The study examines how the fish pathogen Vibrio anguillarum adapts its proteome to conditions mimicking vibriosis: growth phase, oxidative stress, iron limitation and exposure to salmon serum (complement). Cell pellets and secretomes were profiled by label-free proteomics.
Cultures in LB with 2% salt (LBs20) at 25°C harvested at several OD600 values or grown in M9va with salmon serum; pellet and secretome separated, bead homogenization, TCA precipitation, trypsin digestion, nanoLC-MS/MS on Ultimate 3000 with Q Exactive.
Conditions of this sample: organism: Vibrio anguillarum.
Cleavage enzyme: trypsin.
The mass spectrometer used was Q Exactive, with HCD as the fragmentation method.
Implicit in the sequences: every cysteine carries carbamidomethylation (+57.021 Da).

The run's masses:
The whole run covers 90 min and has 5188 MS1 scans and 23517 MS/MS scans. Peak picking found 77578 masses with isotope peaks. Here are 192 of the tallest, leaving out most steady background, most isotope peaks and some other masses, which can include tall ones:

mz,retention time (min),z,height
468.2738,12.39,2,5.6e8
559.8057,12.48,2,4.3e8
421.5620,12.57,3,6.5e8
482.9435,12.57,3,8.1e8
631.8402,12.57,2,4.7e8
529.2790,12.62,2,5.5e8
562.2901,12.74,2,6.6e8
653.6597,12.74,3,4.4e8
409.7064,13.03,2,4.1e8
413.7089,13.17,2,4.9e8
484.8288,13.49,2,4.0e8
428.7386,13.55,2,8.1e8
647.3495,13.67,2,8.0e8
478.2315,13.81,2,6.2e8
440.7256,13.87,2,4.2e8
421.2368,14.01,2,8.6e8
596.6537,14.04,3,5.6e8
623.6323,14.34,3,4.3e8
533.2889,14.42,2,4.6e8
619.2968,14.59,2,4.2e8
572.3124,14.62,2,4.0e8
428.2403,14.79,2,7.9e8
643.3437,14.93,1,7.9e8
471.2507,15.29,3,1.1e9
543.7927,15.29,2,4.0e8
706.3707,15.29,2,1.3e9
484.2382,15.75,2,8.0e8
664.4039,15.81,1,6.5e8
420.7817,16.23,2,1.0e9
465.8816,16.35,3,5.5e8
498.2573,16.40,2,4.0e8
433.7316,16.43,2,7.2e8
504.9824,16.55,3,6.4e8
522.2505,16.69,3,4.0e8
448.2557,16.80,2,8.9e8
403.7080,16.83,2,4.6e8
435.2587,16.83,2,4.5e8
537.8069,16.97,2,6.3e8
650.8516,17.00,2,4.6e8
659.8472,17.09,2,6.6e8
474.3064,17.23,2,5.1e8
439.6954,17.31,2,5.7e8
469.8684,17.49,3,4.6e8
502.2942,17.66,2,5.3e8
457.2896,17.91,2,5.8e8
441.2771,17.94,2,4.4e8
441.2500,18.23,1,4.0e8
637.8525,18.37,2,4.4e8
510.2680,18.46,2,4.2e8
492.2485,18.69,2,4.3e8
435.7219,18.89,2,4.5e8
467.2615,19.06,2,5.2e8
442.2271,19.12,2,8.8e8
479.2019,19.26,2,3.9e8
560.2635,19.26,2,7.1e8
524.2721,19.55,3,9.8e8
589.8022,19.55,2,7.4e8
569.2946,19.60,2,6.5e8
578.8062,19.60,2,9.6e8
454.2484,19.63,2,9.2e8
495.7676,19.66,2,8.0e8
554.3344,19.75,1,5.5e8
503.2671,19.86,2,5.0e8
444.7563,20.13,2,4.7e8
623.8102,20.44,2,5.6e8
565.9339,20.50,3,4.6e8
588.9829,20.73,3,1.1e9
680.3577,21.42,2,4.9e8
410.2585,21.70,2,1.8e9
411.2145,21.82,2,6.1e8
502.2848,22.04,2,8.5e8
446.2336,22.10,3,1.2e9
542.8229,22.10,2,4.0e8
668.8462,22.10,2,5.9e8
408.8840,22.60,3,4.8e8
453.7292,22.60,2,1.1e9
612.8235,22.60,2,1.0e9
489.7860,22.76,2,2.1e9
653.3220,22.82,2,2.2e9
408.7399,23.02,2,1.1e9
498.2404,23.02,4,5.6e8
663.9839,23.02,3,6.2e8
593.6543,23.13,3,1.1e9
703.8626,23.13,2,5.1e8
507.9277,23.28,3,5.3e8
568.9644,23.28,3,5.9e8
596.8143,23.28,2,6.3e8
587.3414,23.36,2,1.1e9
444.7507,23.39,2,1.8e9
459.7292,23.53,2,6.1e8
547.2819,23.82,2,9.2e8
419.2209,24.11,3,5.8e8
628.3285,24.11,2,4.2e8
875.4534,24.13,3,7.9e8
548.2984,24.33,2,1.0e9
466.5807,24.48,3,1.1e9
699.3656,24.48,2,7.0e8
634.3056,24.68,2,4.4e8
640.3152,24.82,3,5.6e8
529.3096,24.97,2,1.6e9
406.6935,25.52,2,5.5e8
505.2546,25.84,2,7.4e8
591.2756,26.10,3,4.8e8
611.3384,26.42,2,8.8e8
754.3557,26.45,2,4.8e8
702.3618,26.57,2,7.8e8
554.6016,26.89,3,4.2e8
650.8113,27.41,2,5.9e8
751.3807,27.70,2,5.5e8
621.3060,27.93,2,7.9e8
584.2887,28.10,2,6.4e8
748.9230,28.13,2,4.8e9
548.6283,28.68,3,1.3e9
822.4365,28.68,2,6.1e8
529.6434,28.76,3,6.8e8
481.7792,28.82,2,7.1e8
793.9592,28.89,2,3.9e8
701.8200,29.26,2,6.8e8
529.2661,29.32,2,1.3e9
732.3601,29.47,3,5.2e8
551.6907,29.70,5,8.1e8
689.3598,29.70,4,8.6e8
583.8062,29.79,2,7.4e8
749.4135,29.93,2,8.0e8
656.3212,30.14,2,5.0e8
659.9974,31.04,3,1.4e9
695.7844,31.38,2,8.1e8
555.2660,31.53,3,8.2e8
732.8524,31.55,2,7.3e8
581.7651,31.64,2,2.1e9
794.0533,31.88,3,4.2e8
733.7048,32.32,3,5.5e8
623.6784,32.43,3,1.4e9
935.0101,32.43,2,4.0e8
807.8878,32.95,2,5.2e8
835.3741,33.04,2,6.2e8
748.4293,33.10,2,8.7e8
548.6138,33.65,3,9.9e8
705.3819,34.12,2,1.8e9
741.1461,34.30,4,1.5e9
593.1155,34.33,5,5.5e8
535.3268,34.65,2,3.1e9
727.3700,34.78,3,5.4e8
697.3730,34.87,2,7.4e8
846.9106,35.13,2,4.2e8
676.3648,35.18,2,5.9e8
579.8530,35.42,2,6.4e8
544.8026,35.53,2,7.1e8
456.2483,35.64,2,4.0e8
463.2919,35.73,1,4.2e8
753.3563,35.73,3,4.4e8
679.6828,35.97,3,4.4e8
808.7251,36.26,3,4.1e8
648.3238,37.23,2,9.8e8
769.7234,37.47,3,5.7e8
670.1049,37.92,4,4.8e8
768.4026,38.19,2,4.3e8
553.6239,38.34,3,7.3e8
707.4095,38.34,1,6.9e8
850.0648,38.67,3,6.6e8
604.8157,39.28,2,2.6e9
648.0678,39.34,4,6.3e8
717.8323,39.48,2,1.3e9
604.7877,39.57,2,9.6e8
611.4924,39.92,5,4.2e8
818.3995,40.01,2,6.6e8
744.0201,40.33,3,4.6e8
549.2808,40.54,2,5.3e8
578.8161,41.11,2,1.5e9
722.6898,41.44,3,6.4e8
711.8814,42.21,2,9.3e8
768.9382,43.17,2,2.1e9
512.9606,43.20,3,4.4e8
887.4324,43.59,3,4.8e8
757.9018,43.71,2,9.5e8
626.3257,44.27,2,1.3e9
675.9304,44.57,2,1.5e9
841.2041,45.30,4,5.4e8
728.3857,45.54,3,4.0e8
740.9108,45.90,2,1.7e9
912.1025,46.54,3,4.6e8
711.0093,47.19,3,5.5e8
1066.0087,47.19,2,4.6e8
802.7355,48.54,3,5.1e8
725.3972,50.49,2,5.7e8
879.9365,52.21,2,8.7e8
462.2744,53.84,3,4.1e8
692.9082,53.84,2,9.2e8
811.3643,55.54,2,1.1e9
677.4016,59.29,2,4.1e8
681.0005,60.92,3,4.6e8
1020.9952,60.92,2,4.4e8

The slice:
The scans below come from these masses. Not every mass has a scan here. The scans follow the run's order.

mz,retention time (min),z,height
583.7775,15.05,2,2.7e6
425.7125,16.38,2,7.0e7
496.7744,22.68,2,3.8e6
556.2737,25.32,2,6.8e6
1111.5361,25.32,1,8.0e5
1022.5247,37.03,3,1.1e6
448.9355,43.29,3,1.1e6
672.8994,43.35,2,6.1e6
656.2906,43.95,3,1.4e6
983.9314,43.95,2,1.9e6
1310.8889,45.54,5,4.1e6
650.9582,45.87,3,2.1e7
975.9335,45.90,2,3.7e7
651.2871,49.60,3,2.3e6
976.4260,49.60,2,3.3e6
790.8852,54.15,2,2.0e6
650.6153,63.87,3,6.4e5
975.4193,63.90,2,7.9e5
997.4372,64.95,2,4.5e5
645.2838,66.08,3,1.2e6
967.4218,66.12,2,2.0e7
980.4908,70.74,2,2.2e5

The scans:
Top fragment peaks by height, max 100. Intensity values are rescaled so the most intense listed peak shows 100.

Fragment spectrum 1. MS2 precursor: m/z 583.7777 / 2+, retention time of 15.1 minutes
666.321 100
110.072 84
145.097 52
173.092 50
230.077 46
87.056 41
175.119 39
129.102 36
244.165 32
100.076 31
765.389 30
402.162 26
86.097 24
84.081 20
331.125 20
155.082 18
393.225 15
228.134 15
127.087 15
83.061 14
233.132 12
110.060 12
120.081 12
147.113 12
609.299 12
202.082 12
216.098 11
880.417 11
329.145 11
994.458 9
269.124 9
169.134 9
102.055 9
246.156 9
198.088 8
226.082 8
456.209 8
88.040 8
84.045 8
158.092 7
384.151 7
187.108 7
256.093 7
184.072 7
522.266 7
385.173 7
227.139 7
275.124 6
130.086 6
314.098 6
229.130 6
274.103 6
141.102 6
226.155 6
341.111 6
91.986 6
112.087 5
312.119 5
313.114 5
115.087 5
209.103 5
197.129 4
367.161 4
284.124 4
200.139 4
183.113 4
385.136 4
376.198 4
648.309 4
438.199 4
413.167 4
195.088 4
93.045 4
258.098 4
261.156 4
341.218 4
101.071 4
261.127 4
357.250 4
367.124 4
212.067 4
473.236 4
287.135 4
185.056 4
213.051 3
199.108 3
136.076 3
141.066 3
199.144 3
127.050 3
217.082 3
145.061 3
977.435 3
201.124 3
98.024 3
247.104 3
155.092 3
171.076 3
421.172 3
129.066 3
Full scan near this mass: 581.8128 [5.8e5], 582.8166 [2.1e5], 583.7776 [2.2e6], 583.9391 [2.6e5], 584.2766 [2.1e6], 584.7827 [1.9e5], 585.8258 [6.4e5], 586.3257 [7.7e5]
Fragment matches:
* 175.119 = y1 +R
* 246.156 = y2 +A
* 393.225 = y3 +F
* 522.266 = y4 +E
* 609.299 = y5 +S
* 666.321 = y6 +G
* 765.389 = y7 +V
* 880.417 = y8 +D
* 994.458 = y9 +N
* 173.092 = b2 +AT
* 287.135 = b3 +N
* 402.162 = b4 +D
* 158.092 = y1-NH3
* 229.130 = y2-NH3
* 376.198 = y3-NH3
* 648.309 = y6-H2O
* 977.435 = y9-NH3
* 155.082 = b2-H2O
* 269.124 = b3-H2O
* 384.151 = b4-H2O
* 385.136 = b4-NH3
* 145.097 = a2
* 256.093 = internal-GSE-H2O
* 274.103 = internal-GSE
* 313.114 = internal-TND-H2O
* 329.145 = internal-NDV
* 331.125 = internal-TND
* 421.172 = internal-GSEF
* 84.045 = imm. E-H2O
* 87.056 = imm. N
* 88.040 = imm. D
* 102.055 = imm. E
* 112.087 = imm. R-NH3
* 120.081 = imm. F
Putative peptide: ATNDVGSEFAR
Certainty: 99%
Also possible: none

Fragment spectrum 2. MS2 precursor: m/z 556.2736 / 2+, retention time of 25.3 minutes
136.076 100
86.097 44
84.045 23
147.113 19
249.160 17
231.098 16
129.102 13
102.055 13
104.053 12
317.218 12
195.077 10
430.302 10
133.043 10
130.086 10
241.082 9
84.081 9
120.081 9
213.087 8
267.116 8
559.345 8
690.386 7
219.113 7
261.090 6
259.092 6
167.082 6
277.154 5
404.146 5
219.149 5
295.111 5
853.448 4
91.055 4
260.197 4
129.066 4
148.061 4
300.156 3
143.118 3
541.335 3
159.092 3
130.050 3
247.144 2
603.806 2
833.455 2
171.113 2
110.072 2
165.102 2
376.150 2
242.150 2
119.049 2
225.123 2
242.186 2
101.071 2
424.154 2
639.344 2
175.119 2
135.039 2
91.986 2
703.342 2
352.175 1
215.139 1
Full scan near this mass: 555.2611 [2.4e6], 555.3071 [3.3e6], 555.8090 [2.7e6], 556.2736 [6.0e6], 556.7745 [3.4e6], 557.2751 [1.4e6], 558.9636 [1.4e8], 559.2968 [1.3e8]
Fragment matches:
* 147.113 = y1 +K
* 260.197 = y2 +L
* 317.218 = y3 +G
* 430.302 = y4 +L
* 559.345 = y5 +E
* 690.386 = y6 +M
* 853.448 = y7 +Y
* 259.092 = b2 +EE
* 129.102 = y1-H2O
* 130.086 = y1-NH3
* 242.186 = y2-H2O
* 541.335 = y5-H2O
* 241.082 = b2-H2O
* 404.146 = b3-H2O
* 102.055 = a1
* 231.098 = a2
* 143.118 = internal-LG-CO
* 171.113 = internal-LG
* 261.090 = internal-ME
* 267.116 = internal-YM-CO
* 295.111 = internal-YM
* 300.156 = internal-ELG
* 424.154 = internal-EYM
* 84.045 = imm. E-H2O
* 84.081 = imm. K-NH3
* 86.097 = imm. L/I
* 104.053 = imm. M
* 136.076 = imm. Y
Putative peptide: EEYMELGLK
Certainty: 99%
Also possible: none

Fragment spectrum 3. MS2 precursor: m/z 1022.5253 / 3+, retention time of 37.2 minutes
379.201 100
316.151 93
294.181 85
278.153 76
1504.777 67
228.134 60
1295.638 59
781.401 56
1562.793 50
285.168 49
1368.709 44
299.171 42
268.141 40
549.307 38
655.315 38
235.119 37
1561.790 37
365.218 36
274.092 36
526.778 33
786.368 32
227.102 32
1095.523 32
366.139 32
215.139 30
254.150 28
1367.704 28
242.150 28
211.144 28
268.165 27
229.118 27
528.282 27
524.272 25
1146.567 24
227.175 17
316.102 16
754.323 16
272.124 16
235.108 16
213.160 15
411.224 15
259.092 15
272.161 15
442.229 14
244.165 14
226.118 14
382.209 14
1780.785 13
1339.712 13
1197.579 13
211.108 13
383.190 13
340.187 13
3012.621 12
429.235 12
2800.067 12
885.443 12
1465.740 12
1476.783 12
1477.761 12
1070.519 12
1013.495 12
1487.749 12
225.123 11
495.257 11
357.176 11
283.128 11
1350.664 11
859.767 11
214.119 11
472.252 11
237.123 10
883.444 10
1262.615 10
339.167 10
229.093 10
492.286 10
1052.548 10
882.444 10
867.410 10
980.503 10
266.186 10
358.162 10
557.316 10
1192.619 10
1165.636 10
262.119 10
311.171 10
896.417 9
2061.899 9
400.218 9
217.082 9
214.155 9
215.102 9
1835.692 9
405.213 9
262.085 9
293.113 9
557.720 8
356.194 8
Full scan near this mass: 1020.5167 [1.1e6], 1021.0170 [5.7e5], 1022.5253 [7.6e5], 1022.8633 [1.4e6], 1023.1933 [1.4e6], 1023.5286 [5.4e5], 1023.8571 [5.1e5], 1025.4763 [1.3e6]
Fragment matches:
* 278.153 = y2 +MK
* 379.201 = y3 +T
* 492.286 = y4 +I
* 549.307 = y5 +G
* 1197.579 = y10
* 1561.790 = y14
* 781.401 = y14(2+)
* 885.443 = y16(2+) +AH
* 285.168 = b2 +QR
* 655.315 = b6
* 882.444 = b8 +NI
* 1052.548 = b10 +IG
* 526.778 = b10(2+)
* 1165.636 = b11 +I
* 1367.704 = b13 +MA
* 1504.777 = b14 +H
* 268.141 = b2-NH3
* 1487.749 = b14-NH3
* 1339.712 = a13
* 1476.783 = a14
* 254.150 = internal-GIT-H2O
* 268.165 = internal-PVA
* 272.161 = internal-GIT
* 294.181 = internal-PPV
* 299.171 = internal-QGI
* 339.167 = internal-EVQ-H2O
* 357.176 = internal-EVQ
* 358.162 = internal-EEV
* 365.218 = internal-PPVA
* 400.218 = internal-QGIT
* 528.282 = internal-PPVAY
* 883.444 = b8 M+1
* 1368.709 = b13 M+1
* 1562.793 = y14 M+1
Putative peptide: QRPTGDNIIGIMAHPPVAYEEVQGITMK
Certainty: 90%
Also possible: none

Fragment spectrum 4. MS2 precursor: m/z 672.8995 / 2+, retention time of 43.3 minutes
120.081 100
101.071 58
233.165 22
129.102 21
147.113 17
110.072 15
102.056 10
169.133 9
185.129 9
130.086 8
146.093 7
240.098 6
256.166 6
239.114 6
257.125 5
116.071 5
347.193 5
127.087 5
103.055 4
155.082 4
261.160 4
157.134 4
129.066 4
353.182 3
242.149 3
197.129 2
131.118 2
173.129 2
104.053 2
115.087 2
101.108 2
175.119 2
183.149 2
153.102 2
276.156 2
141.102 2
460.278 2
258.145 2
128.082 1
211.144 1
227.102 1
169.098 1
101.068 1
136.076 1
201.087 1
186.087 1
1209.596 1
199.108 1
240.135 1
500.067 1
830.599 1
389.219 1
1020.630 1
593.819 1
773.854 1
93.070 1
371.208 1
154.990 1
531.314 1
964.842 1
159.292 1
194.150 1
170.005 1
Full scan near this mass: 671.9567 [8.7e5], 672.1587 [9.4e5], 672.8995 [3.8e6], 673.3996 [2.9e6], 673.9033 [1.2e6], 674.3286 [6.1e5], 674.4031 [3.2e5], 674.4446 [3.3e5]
Fragment matches:
* 147.113 = y1 +K
* 276.156 = y2 +E
* 347.193 = y3 +A
* 460.278 = y4 +L
* 531.314 = y5 +A
* 261.160 = b2 +FL
* 389.219 = b3 +Q
* 129.102 = y1-H2O
* 130.086 = y1-NH3
* 258.145 = y2-H2O
* 371.208 = b3-H2O
* 233.165 = a2
* 157.134 = internal-LA-CO
* 185.129 = internal-LA
* 201.087 = internal-AE
* 242.149 = internal-LQ
* 256.166 = internal-ALA
* 257.125 = internal-QQ
* 101.071 = imm. Q
* 101.108 = imm. K
* 102.056 = imm. E
* 120.081 = imm. F
Putative peptide: FLQQLALALAEK
Certainty: 99%
Also possible: none

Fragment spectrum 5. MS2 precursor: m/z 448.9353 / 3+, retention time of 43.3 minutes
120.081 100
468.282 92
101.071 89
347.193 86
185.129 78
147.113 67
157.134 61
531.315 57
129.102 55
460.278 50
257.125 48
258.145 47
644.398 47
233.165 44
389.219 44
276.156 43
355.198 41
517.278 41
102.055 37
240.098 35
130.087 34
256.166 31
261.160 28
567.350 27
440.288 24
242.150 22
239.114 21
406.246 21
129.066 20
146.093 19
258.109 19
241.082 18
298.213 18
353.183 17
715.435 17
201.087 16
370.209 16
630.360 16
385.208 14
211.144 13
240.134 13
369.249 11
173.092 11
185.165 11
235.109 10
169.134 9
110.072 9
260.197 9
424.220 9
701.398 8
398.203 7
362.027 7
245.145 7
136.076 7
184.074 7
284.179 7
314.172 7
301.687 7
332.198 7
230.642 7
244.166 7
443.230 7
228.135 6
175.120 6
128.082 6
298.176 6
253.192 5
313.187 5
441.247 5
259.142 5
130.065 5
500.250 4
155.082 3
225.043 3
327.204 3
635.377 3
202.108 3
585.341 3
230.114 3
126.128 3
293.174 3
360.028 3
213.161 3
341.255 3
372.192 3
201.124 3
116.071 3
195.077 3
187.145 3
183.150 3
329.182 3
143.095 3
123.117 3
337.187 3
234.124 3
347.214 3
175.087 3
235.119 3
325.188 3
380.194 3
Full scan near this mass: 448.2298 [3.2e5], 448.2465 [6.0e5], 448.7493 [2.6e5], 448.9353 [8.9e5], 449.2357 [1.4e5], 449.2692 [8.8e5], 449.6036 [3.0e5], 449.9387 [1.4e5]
Same neutral mass as scan 4, at another charge and at about the same time. Shared peaks include that scan's b2, b3, y1, y2, y3, y4 and y5.
Fragment matches:
* 147.113 = y1 +K
* 276.156 = y2 +E
* 347.193 = y3 +A
* 460.278 = y4 +L
* 230.642 = y4(2+)
* 531.315 = y5 +A
* 644.398 = y6 +L
* 715.435 = y7 +A
* 261.160 = b2 +FL
* 389.219 = b3 +Q
* 517.278 = b4 +Q
* 630.360 = b5 +L
* 701.398 = b6 +A
* 129.102 = y1-H2O
* 130.087 = y1-NH3
* 258.145 = y2-H2O
* 329.182 = y3-H2O
* 406.246 = y8-NH3(2+)
* 372.192 = b3-NH3
* 500.250 = b4-NH3
* 233.165 = a2
* 157.134 = internal-LA-CO
* 173.092 = internal-AE-CO
* 185.129 = internal-LA
* 201.087 = internal-AE
* 242.150 = internal-LQ
* 256.166 = internal-ALA
* 257.125 = internal-QQ
* 298.213 = internal-LAL
* 313.187 = internal-QLA
* 314.172 = internal-LAE
* 369.249 = internal-LALA
* 370.209 = internal-LQQ
* 385.208 = internal-ALAE
* 441.247 = internal-QQLA
* 101.071 = imm. Q
* 102.055 = imm. E
* 120.081 = imm. F
Putative peptide: FLQQLALALAEK
Certainty: 99%
Also possible: none

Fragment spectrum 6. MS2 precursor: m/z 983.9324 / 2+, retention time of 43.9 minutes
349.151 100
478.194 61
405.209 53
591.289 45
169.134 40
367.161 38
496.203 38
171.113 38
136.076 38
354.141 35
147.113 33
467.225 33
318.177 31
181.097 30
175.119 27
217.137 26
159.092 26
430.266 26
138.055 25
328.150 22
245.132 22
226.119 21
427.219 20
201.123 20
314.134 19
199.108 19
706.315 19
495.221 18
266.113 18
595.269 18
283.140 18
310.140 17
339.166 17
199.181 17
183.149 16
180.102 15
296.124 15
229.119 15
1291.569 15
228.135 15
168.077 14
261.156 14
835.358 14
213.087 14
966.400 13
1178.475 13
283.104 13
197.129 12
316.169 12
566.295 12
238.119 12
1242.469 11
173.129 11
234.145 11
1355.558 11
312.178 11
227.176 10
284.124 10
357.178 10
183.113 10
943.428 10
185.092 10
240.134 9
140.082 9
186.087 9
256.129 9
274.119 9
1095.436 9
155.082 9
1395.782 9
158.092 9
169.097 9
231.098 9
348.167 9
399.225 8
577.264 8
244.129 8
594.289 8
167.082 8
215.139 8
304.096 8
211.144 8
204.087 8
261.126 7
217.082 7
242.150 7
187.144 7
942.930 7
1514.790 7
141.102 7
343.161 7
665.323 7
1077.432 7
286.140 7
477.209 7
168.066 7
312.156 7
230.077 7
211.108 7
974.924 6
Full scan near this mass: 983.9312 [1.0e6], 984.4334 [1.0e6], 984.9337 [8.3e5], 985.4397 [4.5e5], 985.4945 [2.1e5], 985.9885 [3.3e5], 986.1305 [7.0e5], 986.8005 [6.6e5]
Fragment matches:
* 147.113 = y1 +K
* 261.156 = y2 +N
* 318.177 = y3 +G
* 405.209 = y4 +S
* 591.289 = y5 +W
* 706.315 = y6 +D
* 835.358 = y7 +E
* 966.400 = y8 +M
* 1095.436 = y9 +E
* 1242.469 = y10 +M[Oxidation]
* 1355.558 = y11 +L
* 186.087 = b2 +QG
* 283.140 = b3 +P
* 244.129 = y2-NH3
* 1077.432 = y9-H2O
* 1178.475 = y10-CH4SO
* 1291.569 = y11-CH4SO
* 168.077 = b2-H2O
* 266.113 = b3-NH3
* 367.161 = b4-NH3
* 495.221 = b5-H2O
* 496.203 = b5-NH3
* 594.289 = b6-H2O
* 595.269 = b6-NH3
* 158.092 = a2
* 974.924 = p-H2O(2+)
* 238.119 = internal-GPT-H2O
* 256.129 = internal-GPT
* 310.140 = internal-PTE-H2O
* 328.150 = internal-PTE
* 427.219 = internal-PTEV
* 159.092 = imm. W
Putative peptide: QGPTEVLM[Oxidation]EMEDWSGNK
Certainty: 99%
Also possible: none

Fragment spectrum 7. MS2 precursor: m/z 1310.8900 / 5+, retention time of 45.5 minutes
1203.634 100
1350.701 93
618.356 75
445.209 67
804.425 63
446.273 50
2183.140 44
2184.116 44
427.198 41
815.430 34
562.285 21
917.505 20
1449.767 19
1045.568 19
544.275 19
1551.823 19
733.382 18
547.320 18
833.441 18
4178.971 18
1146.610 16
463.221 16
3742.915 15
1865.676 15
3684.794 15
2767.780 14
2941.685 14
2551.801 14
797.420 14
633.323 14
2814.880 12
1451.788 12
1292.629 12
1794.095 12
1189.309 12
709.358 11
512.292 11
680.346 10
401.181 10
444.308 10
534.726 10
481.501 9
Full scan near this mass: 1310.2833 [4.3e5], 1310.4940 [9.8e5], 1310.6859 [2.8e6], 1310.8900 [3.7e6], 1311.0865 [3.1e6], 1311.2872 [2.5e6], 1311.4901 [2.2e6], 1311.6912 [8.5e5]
Fragment matches: none made
Putative peptide: no peptide assigned

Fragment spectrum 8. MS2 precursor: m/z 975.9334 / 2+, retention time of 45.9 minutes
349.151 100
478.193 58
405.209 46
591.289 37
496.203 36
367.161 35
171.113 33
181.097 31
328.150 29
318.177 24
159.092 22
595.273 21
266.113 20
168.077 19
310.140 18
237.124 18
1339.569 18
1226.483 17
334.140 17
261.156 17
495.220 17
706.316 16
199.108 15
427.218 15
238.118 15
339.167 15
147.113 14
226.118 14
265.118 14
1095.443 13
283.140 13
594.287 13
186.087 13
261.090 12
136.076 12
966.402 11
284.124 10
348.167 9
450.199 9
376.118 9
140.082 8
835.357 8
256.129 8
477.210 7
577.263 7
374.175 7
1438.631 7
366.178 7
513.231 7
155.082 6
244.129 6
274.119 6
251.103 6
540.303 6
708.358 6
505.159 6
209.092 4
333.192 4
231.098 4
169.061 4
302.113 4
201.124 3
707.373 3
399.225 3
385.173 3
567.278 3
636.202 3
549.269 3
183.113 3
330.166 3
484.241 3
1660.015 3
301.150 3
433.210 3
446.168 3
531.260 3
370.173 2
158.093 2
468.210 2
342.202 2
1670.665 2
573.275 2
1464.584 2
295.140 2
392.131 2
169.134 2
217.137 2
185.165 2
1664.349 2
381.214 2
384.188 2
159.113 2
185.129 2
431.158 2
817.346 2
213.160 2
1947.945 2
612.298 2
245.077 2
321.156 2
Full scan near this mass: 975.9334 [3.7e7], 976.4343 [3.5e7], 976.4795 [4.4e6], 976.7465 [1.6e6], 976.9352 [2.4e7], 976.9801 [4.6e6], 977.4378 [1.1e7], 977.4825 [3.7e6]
Compared with scan 6, this peptide measures about 16.00 Da lighter. Shared peaks include scan 6's y2, y3, y4, y5, y6, y7, y8 and y9. Shifted by that mass: scan 6's y10 to 1226.483, y11 to 1339.569.
Fragment matches:
* 147.113 = y1 +K
* 261.156 = y2 +N
* 318.177 = y3 +G
* 405.209 = y4 +S
* 591.289 = y5 +W
* 706.316 = y6 +D
* 835.357 = y7 +E
* 966.402 = y8 +M
* 1095.443 = y9 +E
* 1226.483 = y10 +M
* 1339.569 = y11 +L
* 1438.631 = y12 +V
* 186.087 = b2 +QG
* 283.140 = b3 +P
* 384.188 = b4 +T
* 513.231 = b5 +E
* 612.298 = b6 +V
* 244.129 = y2-NH3
* 301.150 = y3-NH3
* 573.275 = y5-H2O
* 817.346 = y7-H2O
* 168.077 = b2-H2O
* 169.061 = b2-NH3
* 266.113 = b3-NH3
* 366.178 = b4-H2O
* 367.161 = b4-NH3
* 495.220 = b5-H2O
* 496.203 = b5-NH3
* 594.287 = b6-H2O
* 595.273 = b6-NH3
* 707.373 = b7-H2O
* 708.358 = b7-NH3
* 158.093 = a2
* 155.082 = internal-GP
* 171.113 = internal-PT-CO
* 181.097 = internal-PT-H2O
* 185.165 = internal-VL-CO
* 199.108 = internal-PT
* 213.160 = internal-VL
* 231.098 = internal-TE
* 238.118 = internal-GPT-H2O
* 245.077 = internal-ED
* 256.129 = internal-GPT
* 261.090 = internal-ME
* 274.119 = internal-WS
* 302.113 = internal-DW
* 310.140 = internal-PTE-H2O
* 328.150 = internal-PTE
* 330.166 = internal-TEV
* 342.202 = internal-EVL
* 374.175 = internal-LME
* 376.118 = internal-MED
* 385.173 = internal-GPTE
* 392.131 = internal-MEM
* 427.218 = internal-PTEV
* 431.158 = internal-EDW
* 446.168 = internal-DWSG
* 505.159 = internal-EMED
* 540.303 = internal-PTEVL
* 159.092 = imm. W
Putative peptide: QGPTEVLMEMEDWSGNK
Certainty: 99%
Also possible: none

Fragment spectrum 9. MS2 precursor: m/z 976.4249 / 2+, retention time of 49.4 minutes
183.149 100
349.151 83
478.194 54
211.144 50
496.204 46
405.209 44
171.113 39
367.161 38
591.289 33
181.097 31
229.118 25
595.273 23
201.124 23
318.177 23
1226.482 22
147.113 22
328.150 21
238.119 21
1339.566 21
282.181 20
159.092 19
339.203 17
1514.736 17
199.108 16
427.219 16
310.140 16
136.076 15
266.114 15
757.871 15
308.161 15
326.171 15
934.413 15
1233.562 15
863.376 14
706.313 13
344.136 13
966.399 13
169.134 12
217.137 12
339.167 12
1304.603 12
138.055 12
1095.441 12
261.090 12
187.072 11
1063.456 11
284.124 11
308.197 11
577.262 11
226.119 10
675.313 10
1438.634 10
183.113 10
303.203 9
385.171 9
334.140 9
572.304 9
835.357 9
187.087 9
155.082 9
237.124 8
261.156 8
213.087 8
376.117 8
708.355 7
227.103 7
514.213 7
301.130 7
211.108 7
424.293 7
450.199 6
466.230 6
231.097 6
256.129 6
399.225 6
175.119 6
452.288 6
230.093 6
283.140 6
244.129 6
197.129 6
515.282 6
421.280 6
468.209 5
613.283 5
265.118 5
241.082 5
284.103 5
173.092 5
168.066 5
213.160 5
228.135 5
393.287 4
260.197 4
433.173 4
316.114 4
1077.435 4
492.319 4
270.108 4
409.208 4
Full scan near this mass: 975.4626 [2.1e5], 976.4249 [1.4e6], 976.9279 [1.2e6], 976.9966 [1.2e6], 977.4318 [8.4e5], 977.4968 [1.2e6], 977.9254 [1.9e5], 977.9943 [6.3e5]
Compared with scan 8, this peptide measures about 0.98 Da heavier. Recurring here: that scan's y5, y6, y7, y8, y9, y10, y11 and y12. Moved by the same mass: scan 8's b2 to 187.072, b3 to 284.124, b4 to 385.171, b5 to 514.213, b6 to 613.283.
Fragment matches:
* 147.113 = y1 +K
* 261.156 = y2 +N
* 318.177 = y3 +G
* 405.209 = y4 +S
* 591.289 = y5 +W
* 706.313 = y6 +D
* 835.357 = y7 +E
* 966.399 = y8 +M
* 1095.441 = y9 +E
* 1226.482 = y10 +M
* 1339.566 = y11 +L
* 1438.634 = y12 +V
* 187.072 = b2 +Q[Deamidated]G
* 284.124 = b3 +P
* 385.171 = b4 +T
* 514.213 = b5 +E
* 613.283 = b6 +V
* 244.129 = y2-NH3
* 1077.435 = y9-H2O
* 266.114 = b3-H2O
* 367.161 = b4-H2O
* 496.204 = b5-H2O
* 595.273 = b6-H2O
* 708.355 = b7-H2O
* 256.129 = a3
* 310.140 = internal-PTE-H2O
* 328.150 = internal-PTE
* 376.117 = internal-MED
* 427.219 = internal-PTEV
* 159.092 = imm. W
Putative peptide: Q[Deamidated]GPTEVLMEMEDWSGNK
Certainty: 99%
Also possible: none

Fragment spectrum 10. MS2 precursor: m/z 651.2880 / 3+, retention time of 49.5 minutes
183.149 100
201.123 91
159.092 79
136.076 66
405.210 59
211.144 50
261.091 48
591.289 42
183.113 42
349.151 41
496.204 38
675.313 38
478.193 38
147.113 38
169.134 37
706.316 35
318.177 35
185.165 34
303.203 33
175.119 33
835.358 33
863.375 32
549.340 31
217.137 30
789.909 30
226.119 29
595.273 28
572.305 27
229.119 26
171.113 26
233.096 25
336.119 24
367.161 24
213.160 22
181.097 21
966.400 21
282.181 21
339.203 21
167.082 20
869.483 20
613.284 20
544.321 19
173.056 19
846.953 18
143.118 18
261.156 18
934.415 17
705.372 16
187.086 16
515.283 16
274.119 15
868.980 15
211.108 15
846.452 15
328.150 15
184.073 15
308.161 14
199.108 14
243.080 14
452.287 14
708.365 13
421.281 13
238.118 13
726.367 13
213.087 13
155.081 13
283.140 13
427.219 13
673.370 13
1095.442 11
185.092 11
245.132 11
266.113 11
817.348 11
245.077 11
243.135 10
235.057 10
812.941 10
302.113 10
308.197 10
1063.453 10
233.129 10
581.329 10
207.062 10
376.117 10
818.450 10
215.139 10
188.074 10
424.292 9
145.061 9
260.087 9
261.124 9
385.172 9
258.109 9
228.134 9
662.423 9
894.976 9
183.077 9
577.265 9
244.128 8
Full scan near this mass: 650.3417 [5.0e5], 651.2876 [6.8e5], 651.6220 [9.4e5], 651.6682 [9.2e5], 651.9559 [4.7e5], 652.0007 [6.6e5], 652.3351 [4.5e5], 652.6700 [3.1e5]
Same neutral mass as scan 9, at another charge and at about the same time. Recurring here: that scan's y2, y3, y4, y5, y6, y7, y8 and y9.
Fragment matches:
* 147.113 = y1 +K
* 261.156 = y2 +N
* 318.177 = y3 +G
* 405.210 = y4 +S
* 591.289 = y5 +W
* 706.316 = y6 +D
* 835.358 = y7 +E
* 966.400 = y8 +M
* 1095.442 = y9 +E
* 385.172 = b4
* 613.284 = b6 +EV
* 726.367 = b7 +L
* 244.128 = y2-NH3
* 817.348 = y7-H2O
* 266.113 = b3-H2O
* 367.161 = b4-H2O
* 496.204 = b5-H2O
* 595.273 = b6-H2O
* 328.150 = internal-PTE
* 376.117 = internal-MED
* 427.219 = internal-PTEV
* 159.092 = imm. W
Putative peptide: Q[Deamidated]GPTEVLMEMEDWSGNK
Certainty: 98%
Also possible: none

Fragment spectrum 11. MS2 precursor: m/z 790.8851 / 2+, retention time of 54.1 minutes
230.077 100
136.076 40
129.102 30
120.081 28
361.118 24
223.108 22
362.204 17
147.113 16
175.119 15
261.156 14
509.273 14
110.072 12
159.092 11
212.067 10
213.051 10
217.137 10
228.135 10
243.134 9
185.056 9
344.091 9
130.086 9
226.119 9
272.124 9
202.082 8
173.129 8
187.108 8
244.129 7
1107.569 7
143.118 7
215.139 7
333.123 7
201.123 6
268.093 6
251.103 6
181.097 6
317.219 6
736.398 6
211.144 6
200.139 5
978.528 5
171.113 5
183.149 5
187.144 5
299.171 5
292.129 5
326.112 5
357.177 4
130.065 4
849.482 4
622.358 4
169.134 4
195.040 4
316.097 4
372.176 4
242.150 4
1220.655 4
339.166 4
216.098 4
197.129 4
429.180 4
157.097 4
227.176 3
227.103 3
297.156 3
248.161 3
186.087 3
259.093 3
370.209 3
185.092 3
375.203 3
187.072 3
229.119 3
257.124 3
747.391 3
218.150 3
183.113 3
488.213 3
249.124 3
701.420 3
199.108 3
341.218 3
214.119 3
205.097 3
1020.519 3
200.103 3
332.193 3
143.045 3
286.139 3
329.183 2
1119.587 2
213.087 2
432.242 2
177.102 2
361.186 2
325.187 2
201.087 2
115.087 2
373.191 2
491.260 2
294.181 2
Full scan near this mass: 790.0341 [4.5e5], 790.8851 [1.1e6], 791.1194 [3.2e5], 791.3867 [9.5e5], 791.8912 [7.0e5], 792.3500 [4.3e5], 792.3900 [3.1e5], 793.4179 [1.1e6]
Fragment matches:
* 147.113 = y1 +K
* 261.156 = y2 +N
* 362.204 = y3 +T
* 509.273 = y4 +F
* 622.358 = y5 +L
* 736.398 = y6 +N
* 849.482 = y7 +L
* 978.528 = y8 +E
* 1107.569 = y9 +E
* 1220.655 = y10 +L
* 230.077 = b2 +DN
* 361.118 = b3 +M
* 129.102 = y1-H2O
* 130.086 = y1-NH3
* 244.129 = y2-NH3
* 491.260 = y4-H2O
* 212.067 = b2-H2O
* 213.051 = b2-NH3
* 344.091 = b3-NH3
* 202.082 = a2
* 333.123 = a3
* 200.139 = internal-LN-CO
* 215.139 = internal-LE-CO
* 216.098 = internal-TN
* 228.135 = internal-LN
* 243.134 = internal-LE
* 249.124 = internal-FT
* 259.093 = internal-EE
* 339.166 = internal-ELN-H2O
* 341.218 = internal-LNL
* 357.177 = internal-ELN
* 372.176 = internal-LEE
* 375.203 = internal-NLF
* 120.081 = imm. F
Putative peptide: DNMLEELNLFTNK
Certainty: 99%
Also possible: none

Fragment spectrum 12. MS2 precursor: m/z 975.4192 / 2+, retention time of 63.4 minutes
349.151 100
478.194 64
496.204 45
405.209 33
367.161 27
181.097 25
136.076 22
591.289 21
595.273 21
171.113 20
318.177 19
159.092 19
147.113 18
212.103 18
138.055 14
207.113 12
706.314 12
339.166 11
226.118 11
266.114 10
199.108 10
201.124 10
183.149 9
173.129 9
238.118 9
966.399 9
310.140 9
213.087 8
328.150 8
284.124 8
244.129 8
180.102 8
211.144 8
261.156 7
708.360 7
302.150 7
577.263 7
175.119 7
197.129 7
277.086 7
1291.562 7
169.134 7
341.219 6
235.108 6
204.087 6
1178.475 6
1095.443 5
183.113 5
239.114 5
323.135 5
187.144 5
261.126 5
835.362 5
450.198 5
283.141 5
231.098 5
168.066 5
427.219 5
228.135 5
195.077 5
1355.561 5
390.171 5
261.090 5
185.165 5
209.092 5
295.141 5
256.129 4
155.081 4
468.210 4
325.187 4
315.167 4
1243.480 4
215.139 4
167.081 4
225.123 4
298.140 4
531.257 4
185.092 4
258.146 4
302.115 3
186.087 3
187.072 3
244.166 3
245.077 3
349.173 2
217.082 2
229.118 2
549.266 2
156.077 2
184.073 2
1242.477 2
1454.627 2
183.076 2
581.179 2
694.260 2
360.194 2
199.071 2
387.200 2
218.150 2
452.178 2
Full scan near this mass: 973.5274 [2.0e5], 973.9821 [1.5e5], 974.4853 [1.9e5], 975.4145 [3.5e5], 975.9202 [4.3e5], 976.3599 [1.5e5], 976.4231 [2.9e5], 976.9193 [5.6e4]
Relative to scan 6, this peptide measures about 17.03 Da lighter. Recurring here: that scan's y4, y5, y6, y7, y8, y9, y10 and y11. Moved by the same mass: that scan's b3 to 266.114.
Fragment matches:
* 147.113 = y1 +K
* 261.156 = y2 +N
* 318.177 = y3 +G
* 405.209 = y4 +S
* 591.289 = y5 +W
* 706.314 = y6 +D
* 835.362 = y7 +E
* 966.399 = y8 +M
* 1095.443 = y9 +E
* 1242.477 = y10 +M[Oxidation]
* 1355.561 = y11 +L
* 1454.627 = y12 +V
* 266.114 = b3 +[Gln->pyro-Glu]-QGP
* 367.161 = b4 +T
* 496.204 = b5 +E
* 595.273 = b6 +V
* 708.360 = b7 +L
* 244.129 = y2-NH3
* 387.200 = y4-H2O
* 1178.475 = y10-CH4SO
* 1291.562 = y11-CH4SO
* 349.151 = b4-H2O
* 478.194 = b5-H2O
* 577.263 = b6-H2O
* 238.118 = a3
* 339.166 = a4
* 468.210 = a5
* 155.081 = internal-GP
* 171.113 = internal-PT-CO
* 181.097 = internal-PT-H2O
* 199.108 = internal-PT
* 201.124 = internal-EV-CO
* 213.087 = internal-TE-H2O
* 217.082 = internal-ED-CO
* 229.118 = internal-EV
* 231.098 = internal-TE
* 245.077 = internal-ED
* 256.129 = internal-GPT
* 261.090 = internal-EM
* 261.126 = internal-LM[Oxidation]
* 277.086 = internal-M[Oxidation]E
* 302.115 = internal-DW
* 310.140 = internal-PTE-H2O
* 328.150 = internal-PTE
* 360.194 = internal-VLM[Oxidation]
* 390.171 = internal-LM[Oxidation]E
* 427.219 = internal-PTEV
* 159.092 = imm. W
Putative peptide: [Gln->pyro-Glu]-QGPTEVLM[Oxidation]EMEDWSGNK
Certainty: 99%
Also possible: none

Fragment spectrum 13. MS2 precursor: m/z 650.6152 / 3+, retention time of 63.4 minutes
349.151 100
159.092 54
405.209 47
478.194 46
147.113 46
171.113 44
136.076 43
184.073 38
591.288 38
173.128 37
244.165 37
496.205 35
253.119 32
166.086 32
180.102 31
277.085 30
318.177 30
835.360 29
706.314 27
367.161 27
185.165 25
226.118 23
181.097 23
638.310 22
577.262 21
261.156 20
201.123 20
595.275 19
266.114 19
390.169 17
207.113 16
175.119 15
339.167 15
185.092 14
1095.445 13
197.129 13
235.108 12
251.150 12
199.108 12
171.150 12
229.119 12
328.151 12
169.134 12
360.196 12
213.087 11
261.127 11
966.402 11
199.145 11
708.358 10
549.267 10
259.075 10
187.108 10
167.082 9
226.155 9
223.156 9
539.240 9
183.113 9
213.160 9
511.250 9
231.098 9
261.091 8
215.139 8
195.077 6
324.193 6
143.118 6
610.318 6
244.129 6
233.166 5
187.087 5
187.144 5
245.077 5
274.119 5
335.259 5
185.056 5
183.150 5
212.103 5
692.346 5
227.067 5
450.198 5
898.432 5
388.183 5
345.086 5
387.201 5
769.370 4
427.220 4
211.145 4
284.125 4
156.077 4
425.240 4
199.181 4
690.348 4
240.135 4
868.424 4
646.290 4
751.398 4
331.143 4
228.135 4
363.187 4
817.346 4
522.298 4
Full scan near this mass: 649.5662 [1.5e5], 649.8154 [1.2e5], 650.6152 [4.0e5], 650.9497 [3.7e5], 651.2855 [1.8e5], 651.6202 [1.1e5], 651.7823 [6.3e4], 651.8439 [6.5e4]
The same neutral mass as scan 12, in a different charge state and at about the same time. Shared peaks include that scan's y2, y3, y4, y5, y6, y7, y8 and y9.
Fragment matches:
* 147.113 = y1 +K
* 261.156 = y2 +N
* 318.177 = y3 +G
* 405.209 = y4 +S
* 591.288 = y5 +W
* 706.314 = y6 +D
* 835.360 = y7 +E
* 966.402 = y8 +M
* 1095.445 = y9 +E
* 266.114 = b3 +[Gln->pyro-Glu]-QGP
* 367.161 = b4 +T
* 496.205 = b5 +E
* 595.275 = b6 +V
* 708.358 = b7 +L
* 244.129 = y2-NH3
* 387.201 = y4-H2O
* 388.183 = y4-NH3
* 817.346 = y7-H2O
* 349.151 = b4-H2O
* 478.194 = b5-H2O
* 577.262 = b6-H2O
* 690.348 = b7-H2O
* 339.167 = a4
* 328.151 = internal-PTE
* 331.143 = internal-WSG
* 360.196 = internal-VLM[Oxidation]
* 390.169 = internal-LM[Oxidation]E
* 427.220 = internal-PTEV
* 159.092 = imm. W
Putative peptide: [Gln->pyro-Glu]-QGPTEVLM[Oxidation]EMEDWSGNK
Certainty: 99%
Also possible: none

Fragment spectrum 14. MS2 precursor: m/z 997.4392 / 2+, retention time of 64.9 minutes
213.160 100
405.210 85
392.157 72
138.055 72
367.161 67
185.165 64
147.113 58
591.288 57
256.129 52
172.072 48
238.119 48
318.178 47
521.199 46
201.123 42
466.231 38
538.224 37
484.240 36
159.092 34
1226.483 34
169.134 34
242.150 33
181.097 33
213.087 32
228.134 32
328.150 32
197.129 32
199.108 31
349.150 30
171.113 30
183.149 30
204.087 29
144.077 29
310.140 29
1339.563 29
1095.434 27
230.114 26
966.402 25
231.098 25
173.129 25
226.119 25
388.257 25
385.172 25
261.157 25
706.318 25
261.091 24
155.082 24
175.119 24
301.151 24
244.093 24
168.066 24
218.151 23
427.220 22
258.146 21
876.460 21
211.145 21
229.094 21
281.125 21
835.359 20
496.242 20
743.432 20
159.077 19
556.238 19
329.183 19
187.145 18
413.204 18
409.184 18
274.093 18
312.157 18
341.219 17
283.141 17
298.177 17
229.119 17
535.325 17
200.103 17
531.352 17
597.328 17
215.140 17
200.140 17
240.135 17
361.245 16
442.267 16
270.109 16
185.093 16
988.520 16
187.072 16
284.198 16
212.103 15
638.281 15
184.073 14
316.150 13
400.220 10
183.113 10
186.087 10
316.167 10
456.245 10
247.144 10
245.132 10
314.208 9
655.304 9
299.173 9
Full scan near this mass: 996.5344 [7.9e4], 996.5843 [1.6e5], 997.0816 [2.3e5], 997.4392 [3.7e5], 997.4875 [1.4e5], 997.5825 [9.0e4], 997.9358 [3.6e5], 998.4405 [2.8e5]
Relative to scan 8, the neutral mass is about 43.01 Da heavier. Recurring here: scan 8's y4, y5, y6, y7, y8, y9, y10 and y11. Shifted by that mass: that scan's b2 to 229.094, b5 to 556.238, b6 to 655.304.
Fragment matches:
* 147.113 = y1 +K
* 261.157 = y2 +N
* 318.178 = y3 +G
* 405.210 = y4 +S
* 591.288 = y5 +W
* 706.318 = y6 +D
* 835.359 = y7 +E
* 966.402 = y8 +M
* 1095.434 = y9 +E
* 1226.483 = y10 +M
* 1339.563 = y11 +L
* 172.072 = b1 +[Carbamyl]-Q
* 229.094 = b2 +G
* 556.238 = b5 +PTE
* 655.304 = b6 +V
* 301.151 = y3-NH3
* 409.184 = b4-H2O
* 538.224 = b5-H2O
* 638.281 = b6-NH3
* 144.077 = a1
* 238.119 = internal-GPT-H2O
* 256.129 = internal-GPT
* 310.140 = internal-PTE-H2O
* 328.150 = internal-PTE
* 385.172 = internal-GPTE
* 427.220 = internal-PTEV
* 159.092 = imm. W
Putative peptide: [Carbamyl]-QGPTEVLMEMEDWSGNK
Certainty: 90%
Also possible: none

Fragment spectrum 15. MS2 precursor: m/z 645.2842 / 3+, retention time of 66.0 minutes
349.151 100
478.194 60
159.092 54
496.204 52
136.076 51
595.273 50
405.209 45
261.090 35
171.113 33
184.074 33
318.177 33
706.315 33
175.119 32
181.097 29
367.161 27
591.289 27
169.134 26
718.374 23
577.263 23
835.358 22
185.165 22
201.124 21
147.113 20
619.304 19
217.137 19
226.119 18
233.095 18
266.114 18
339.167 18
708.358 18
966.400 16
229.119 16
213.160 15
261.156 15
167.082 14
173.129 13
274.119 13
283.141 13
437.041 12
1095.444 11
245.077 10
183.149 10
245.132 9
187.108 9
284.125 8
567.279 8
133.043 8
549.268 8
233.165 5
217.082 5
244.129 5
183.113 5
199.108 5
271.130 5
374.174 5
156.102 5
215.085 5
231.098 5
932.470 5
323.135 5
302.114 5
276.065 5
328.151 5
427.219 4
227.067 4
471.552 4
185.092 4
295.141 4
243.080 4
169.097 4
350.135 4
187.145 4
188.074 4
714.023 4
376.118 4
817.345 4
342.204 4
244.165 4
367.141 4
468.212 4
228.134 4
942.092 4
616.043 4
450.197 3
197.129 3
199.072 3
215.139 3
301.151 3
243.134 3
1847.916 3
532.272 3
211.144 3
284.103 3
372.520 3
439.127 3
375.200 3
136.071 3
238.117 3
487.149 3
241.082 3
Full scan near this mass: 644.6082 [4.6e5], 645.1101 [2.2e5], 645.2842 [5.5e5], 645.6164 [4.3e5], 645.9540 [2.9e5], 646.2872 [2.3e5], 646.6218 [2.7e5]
Relative to scan 13, the neutral mass is about 15.99 Da lighter. Shared peaks include scan 13's y2, y3, y4, y5, y6, y7, y8 and y9.
Fragment matches:
* 147.113 = y1 +K
* 261.156 = y2 +N
* 318.177 = y3 +G
* 405.209 = y4 +S
* 591.289 = y5 +W
* 706.315 = y6 +D
* 835.358 = y7 +E
* 966.400 = y8 +M
* 1095.444 = y9 +E
* 266.114 = b3 +[Gln->pyro-Glu]-QGP
* 367.161 = b4 +T
* 496.204 = b5 +E
* 595.273 = b6 +V
* 708.358 = b7 +L
* 244.129 = y2-NH3
* 301.151 = y3-NH3
* 817.345 = y7-H2O
* 349.151 = b4-H2O
* 350.135 = b4-NH3
* 478.194 = b5-H2O
* 577.263 = b6-H2O
* 238.117 = a3
* 339.167 = a4
* 468.212 = a5
* 567.279 = a6
* 171.113 = internal-PT-CO
* 181.097 = internal-PT-H2O
* 185.165 = internal-VL-CO
* 199.108 = internal-PT
* 201.124 = internal-EV-CO
* 213.160 = internal-VL
* 217.082 = internal-ED-CO
* 217.137 = internal-LM-CO
* 227.067 = internal-ED-H2O
* 229.119 = internal-EV
* 231.098 = internal-TE
* 233.095 = internal-ME-CO
* 243.080 = internal-ME-H2O
* 245.077 = internal-ED
* 245.132 = internal-LM
* 261.090 = internal-ME
* 274.119 = internal-WS
* 302.114 = internal-DW
* 328.151 = internal-PTE
* 342.204 = internal-EVL
* 374.174 = internal-LME
* 376.118 = internal-MED
* 427.219 = internal-PTEV
* 159.092 = imm. W
Putative peptide: [Gln->pyro-Glu]-QGPTEVLMEMEDWSGNK
Certainty: 99%
Also possible: none

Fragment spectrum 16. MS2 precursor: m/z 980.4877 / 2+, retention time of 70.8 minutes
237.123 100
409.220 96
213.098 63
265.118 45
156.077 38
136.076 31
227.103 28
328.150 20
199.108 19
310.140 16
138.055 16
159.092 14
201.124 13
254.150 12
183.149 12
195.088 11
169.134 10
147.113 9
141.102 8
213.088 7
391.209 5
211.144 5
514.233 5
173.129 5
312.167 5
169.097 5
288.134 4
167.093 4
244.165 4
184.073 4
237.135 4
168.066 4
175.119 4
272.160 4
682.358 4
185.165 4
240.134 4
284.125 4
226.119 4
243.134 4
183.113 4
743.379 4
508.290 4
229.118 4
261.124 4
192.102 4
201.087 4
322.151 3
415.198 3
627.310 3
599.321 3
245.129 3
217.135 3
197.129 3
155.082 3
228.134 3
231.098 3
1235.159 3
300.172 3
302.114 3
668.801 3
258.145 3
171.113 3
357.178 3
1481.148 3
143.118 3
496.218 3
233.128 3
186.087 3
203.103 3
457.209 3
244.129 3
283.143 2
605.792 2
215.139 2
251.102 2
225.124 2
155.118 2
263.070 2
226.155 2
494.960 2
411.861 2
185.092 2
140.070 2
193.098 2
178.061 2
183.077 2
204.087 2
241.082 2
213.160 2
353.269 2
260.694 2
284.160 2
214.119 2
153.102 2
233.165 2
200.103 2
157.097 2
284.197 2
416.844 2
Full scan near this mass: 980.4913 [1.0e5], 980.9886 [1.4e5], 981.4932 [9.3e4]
Fragment matches: none made
Putative peptide: unknown

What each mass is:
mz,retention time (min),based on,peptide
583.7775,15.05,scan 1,ATNDVGSEFAR
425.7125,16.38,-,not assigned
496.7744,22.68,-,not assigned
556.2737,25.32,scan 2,EEYMELGLK
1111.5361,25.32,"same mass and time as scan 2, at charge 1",EEYMELGLK
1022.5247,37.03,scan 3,QRPTGDNIIGIMAHPPVAYEEVQGITMK
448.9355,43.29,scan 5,FLQQLALALAEK
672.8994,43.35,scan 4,FLQQLALALAEK
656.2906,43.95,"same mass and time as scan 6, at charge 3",QGPTEVLM[Oxidation]EMEDWSGNK
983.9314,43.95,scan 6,QGPTEVLM[Oxidation]EMEDWSGNK
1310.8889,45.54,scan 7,not assigned
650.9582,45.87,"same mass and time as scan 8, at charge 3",QGPTEVLMEMEDWSGNK
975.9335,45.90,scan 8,QGPTEVLMEMEDWSGNK
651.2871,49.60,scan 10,Q[Deamidated]GPTEVLMEMEDWSGNK
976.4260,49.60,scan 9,Q[Deamidated]GPTEVLMEMEDWSGNK
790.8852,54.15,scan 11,DNMLEELNLFTNK
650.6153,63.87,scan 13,[Gln->pyro-Glu]-QGPTEVLM[Oxidation]EMEDWSGNK
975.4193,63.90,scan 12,[Gln->pyro-Glu]-QGPTEVLM[Oxidation]EMEDWSGNK
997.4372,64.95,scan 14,[Carbamyl]-QGPTEVLMEMEDWSGNK
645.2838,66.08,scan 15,[Gln->pyro-Glu]-QGPTEVLMEMEDWSGNK
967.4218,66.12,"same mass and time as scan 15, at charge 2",[Gln->pyro-Glu]-QGPTEVLMEMEDWSGNK
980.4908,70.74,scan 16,not assigned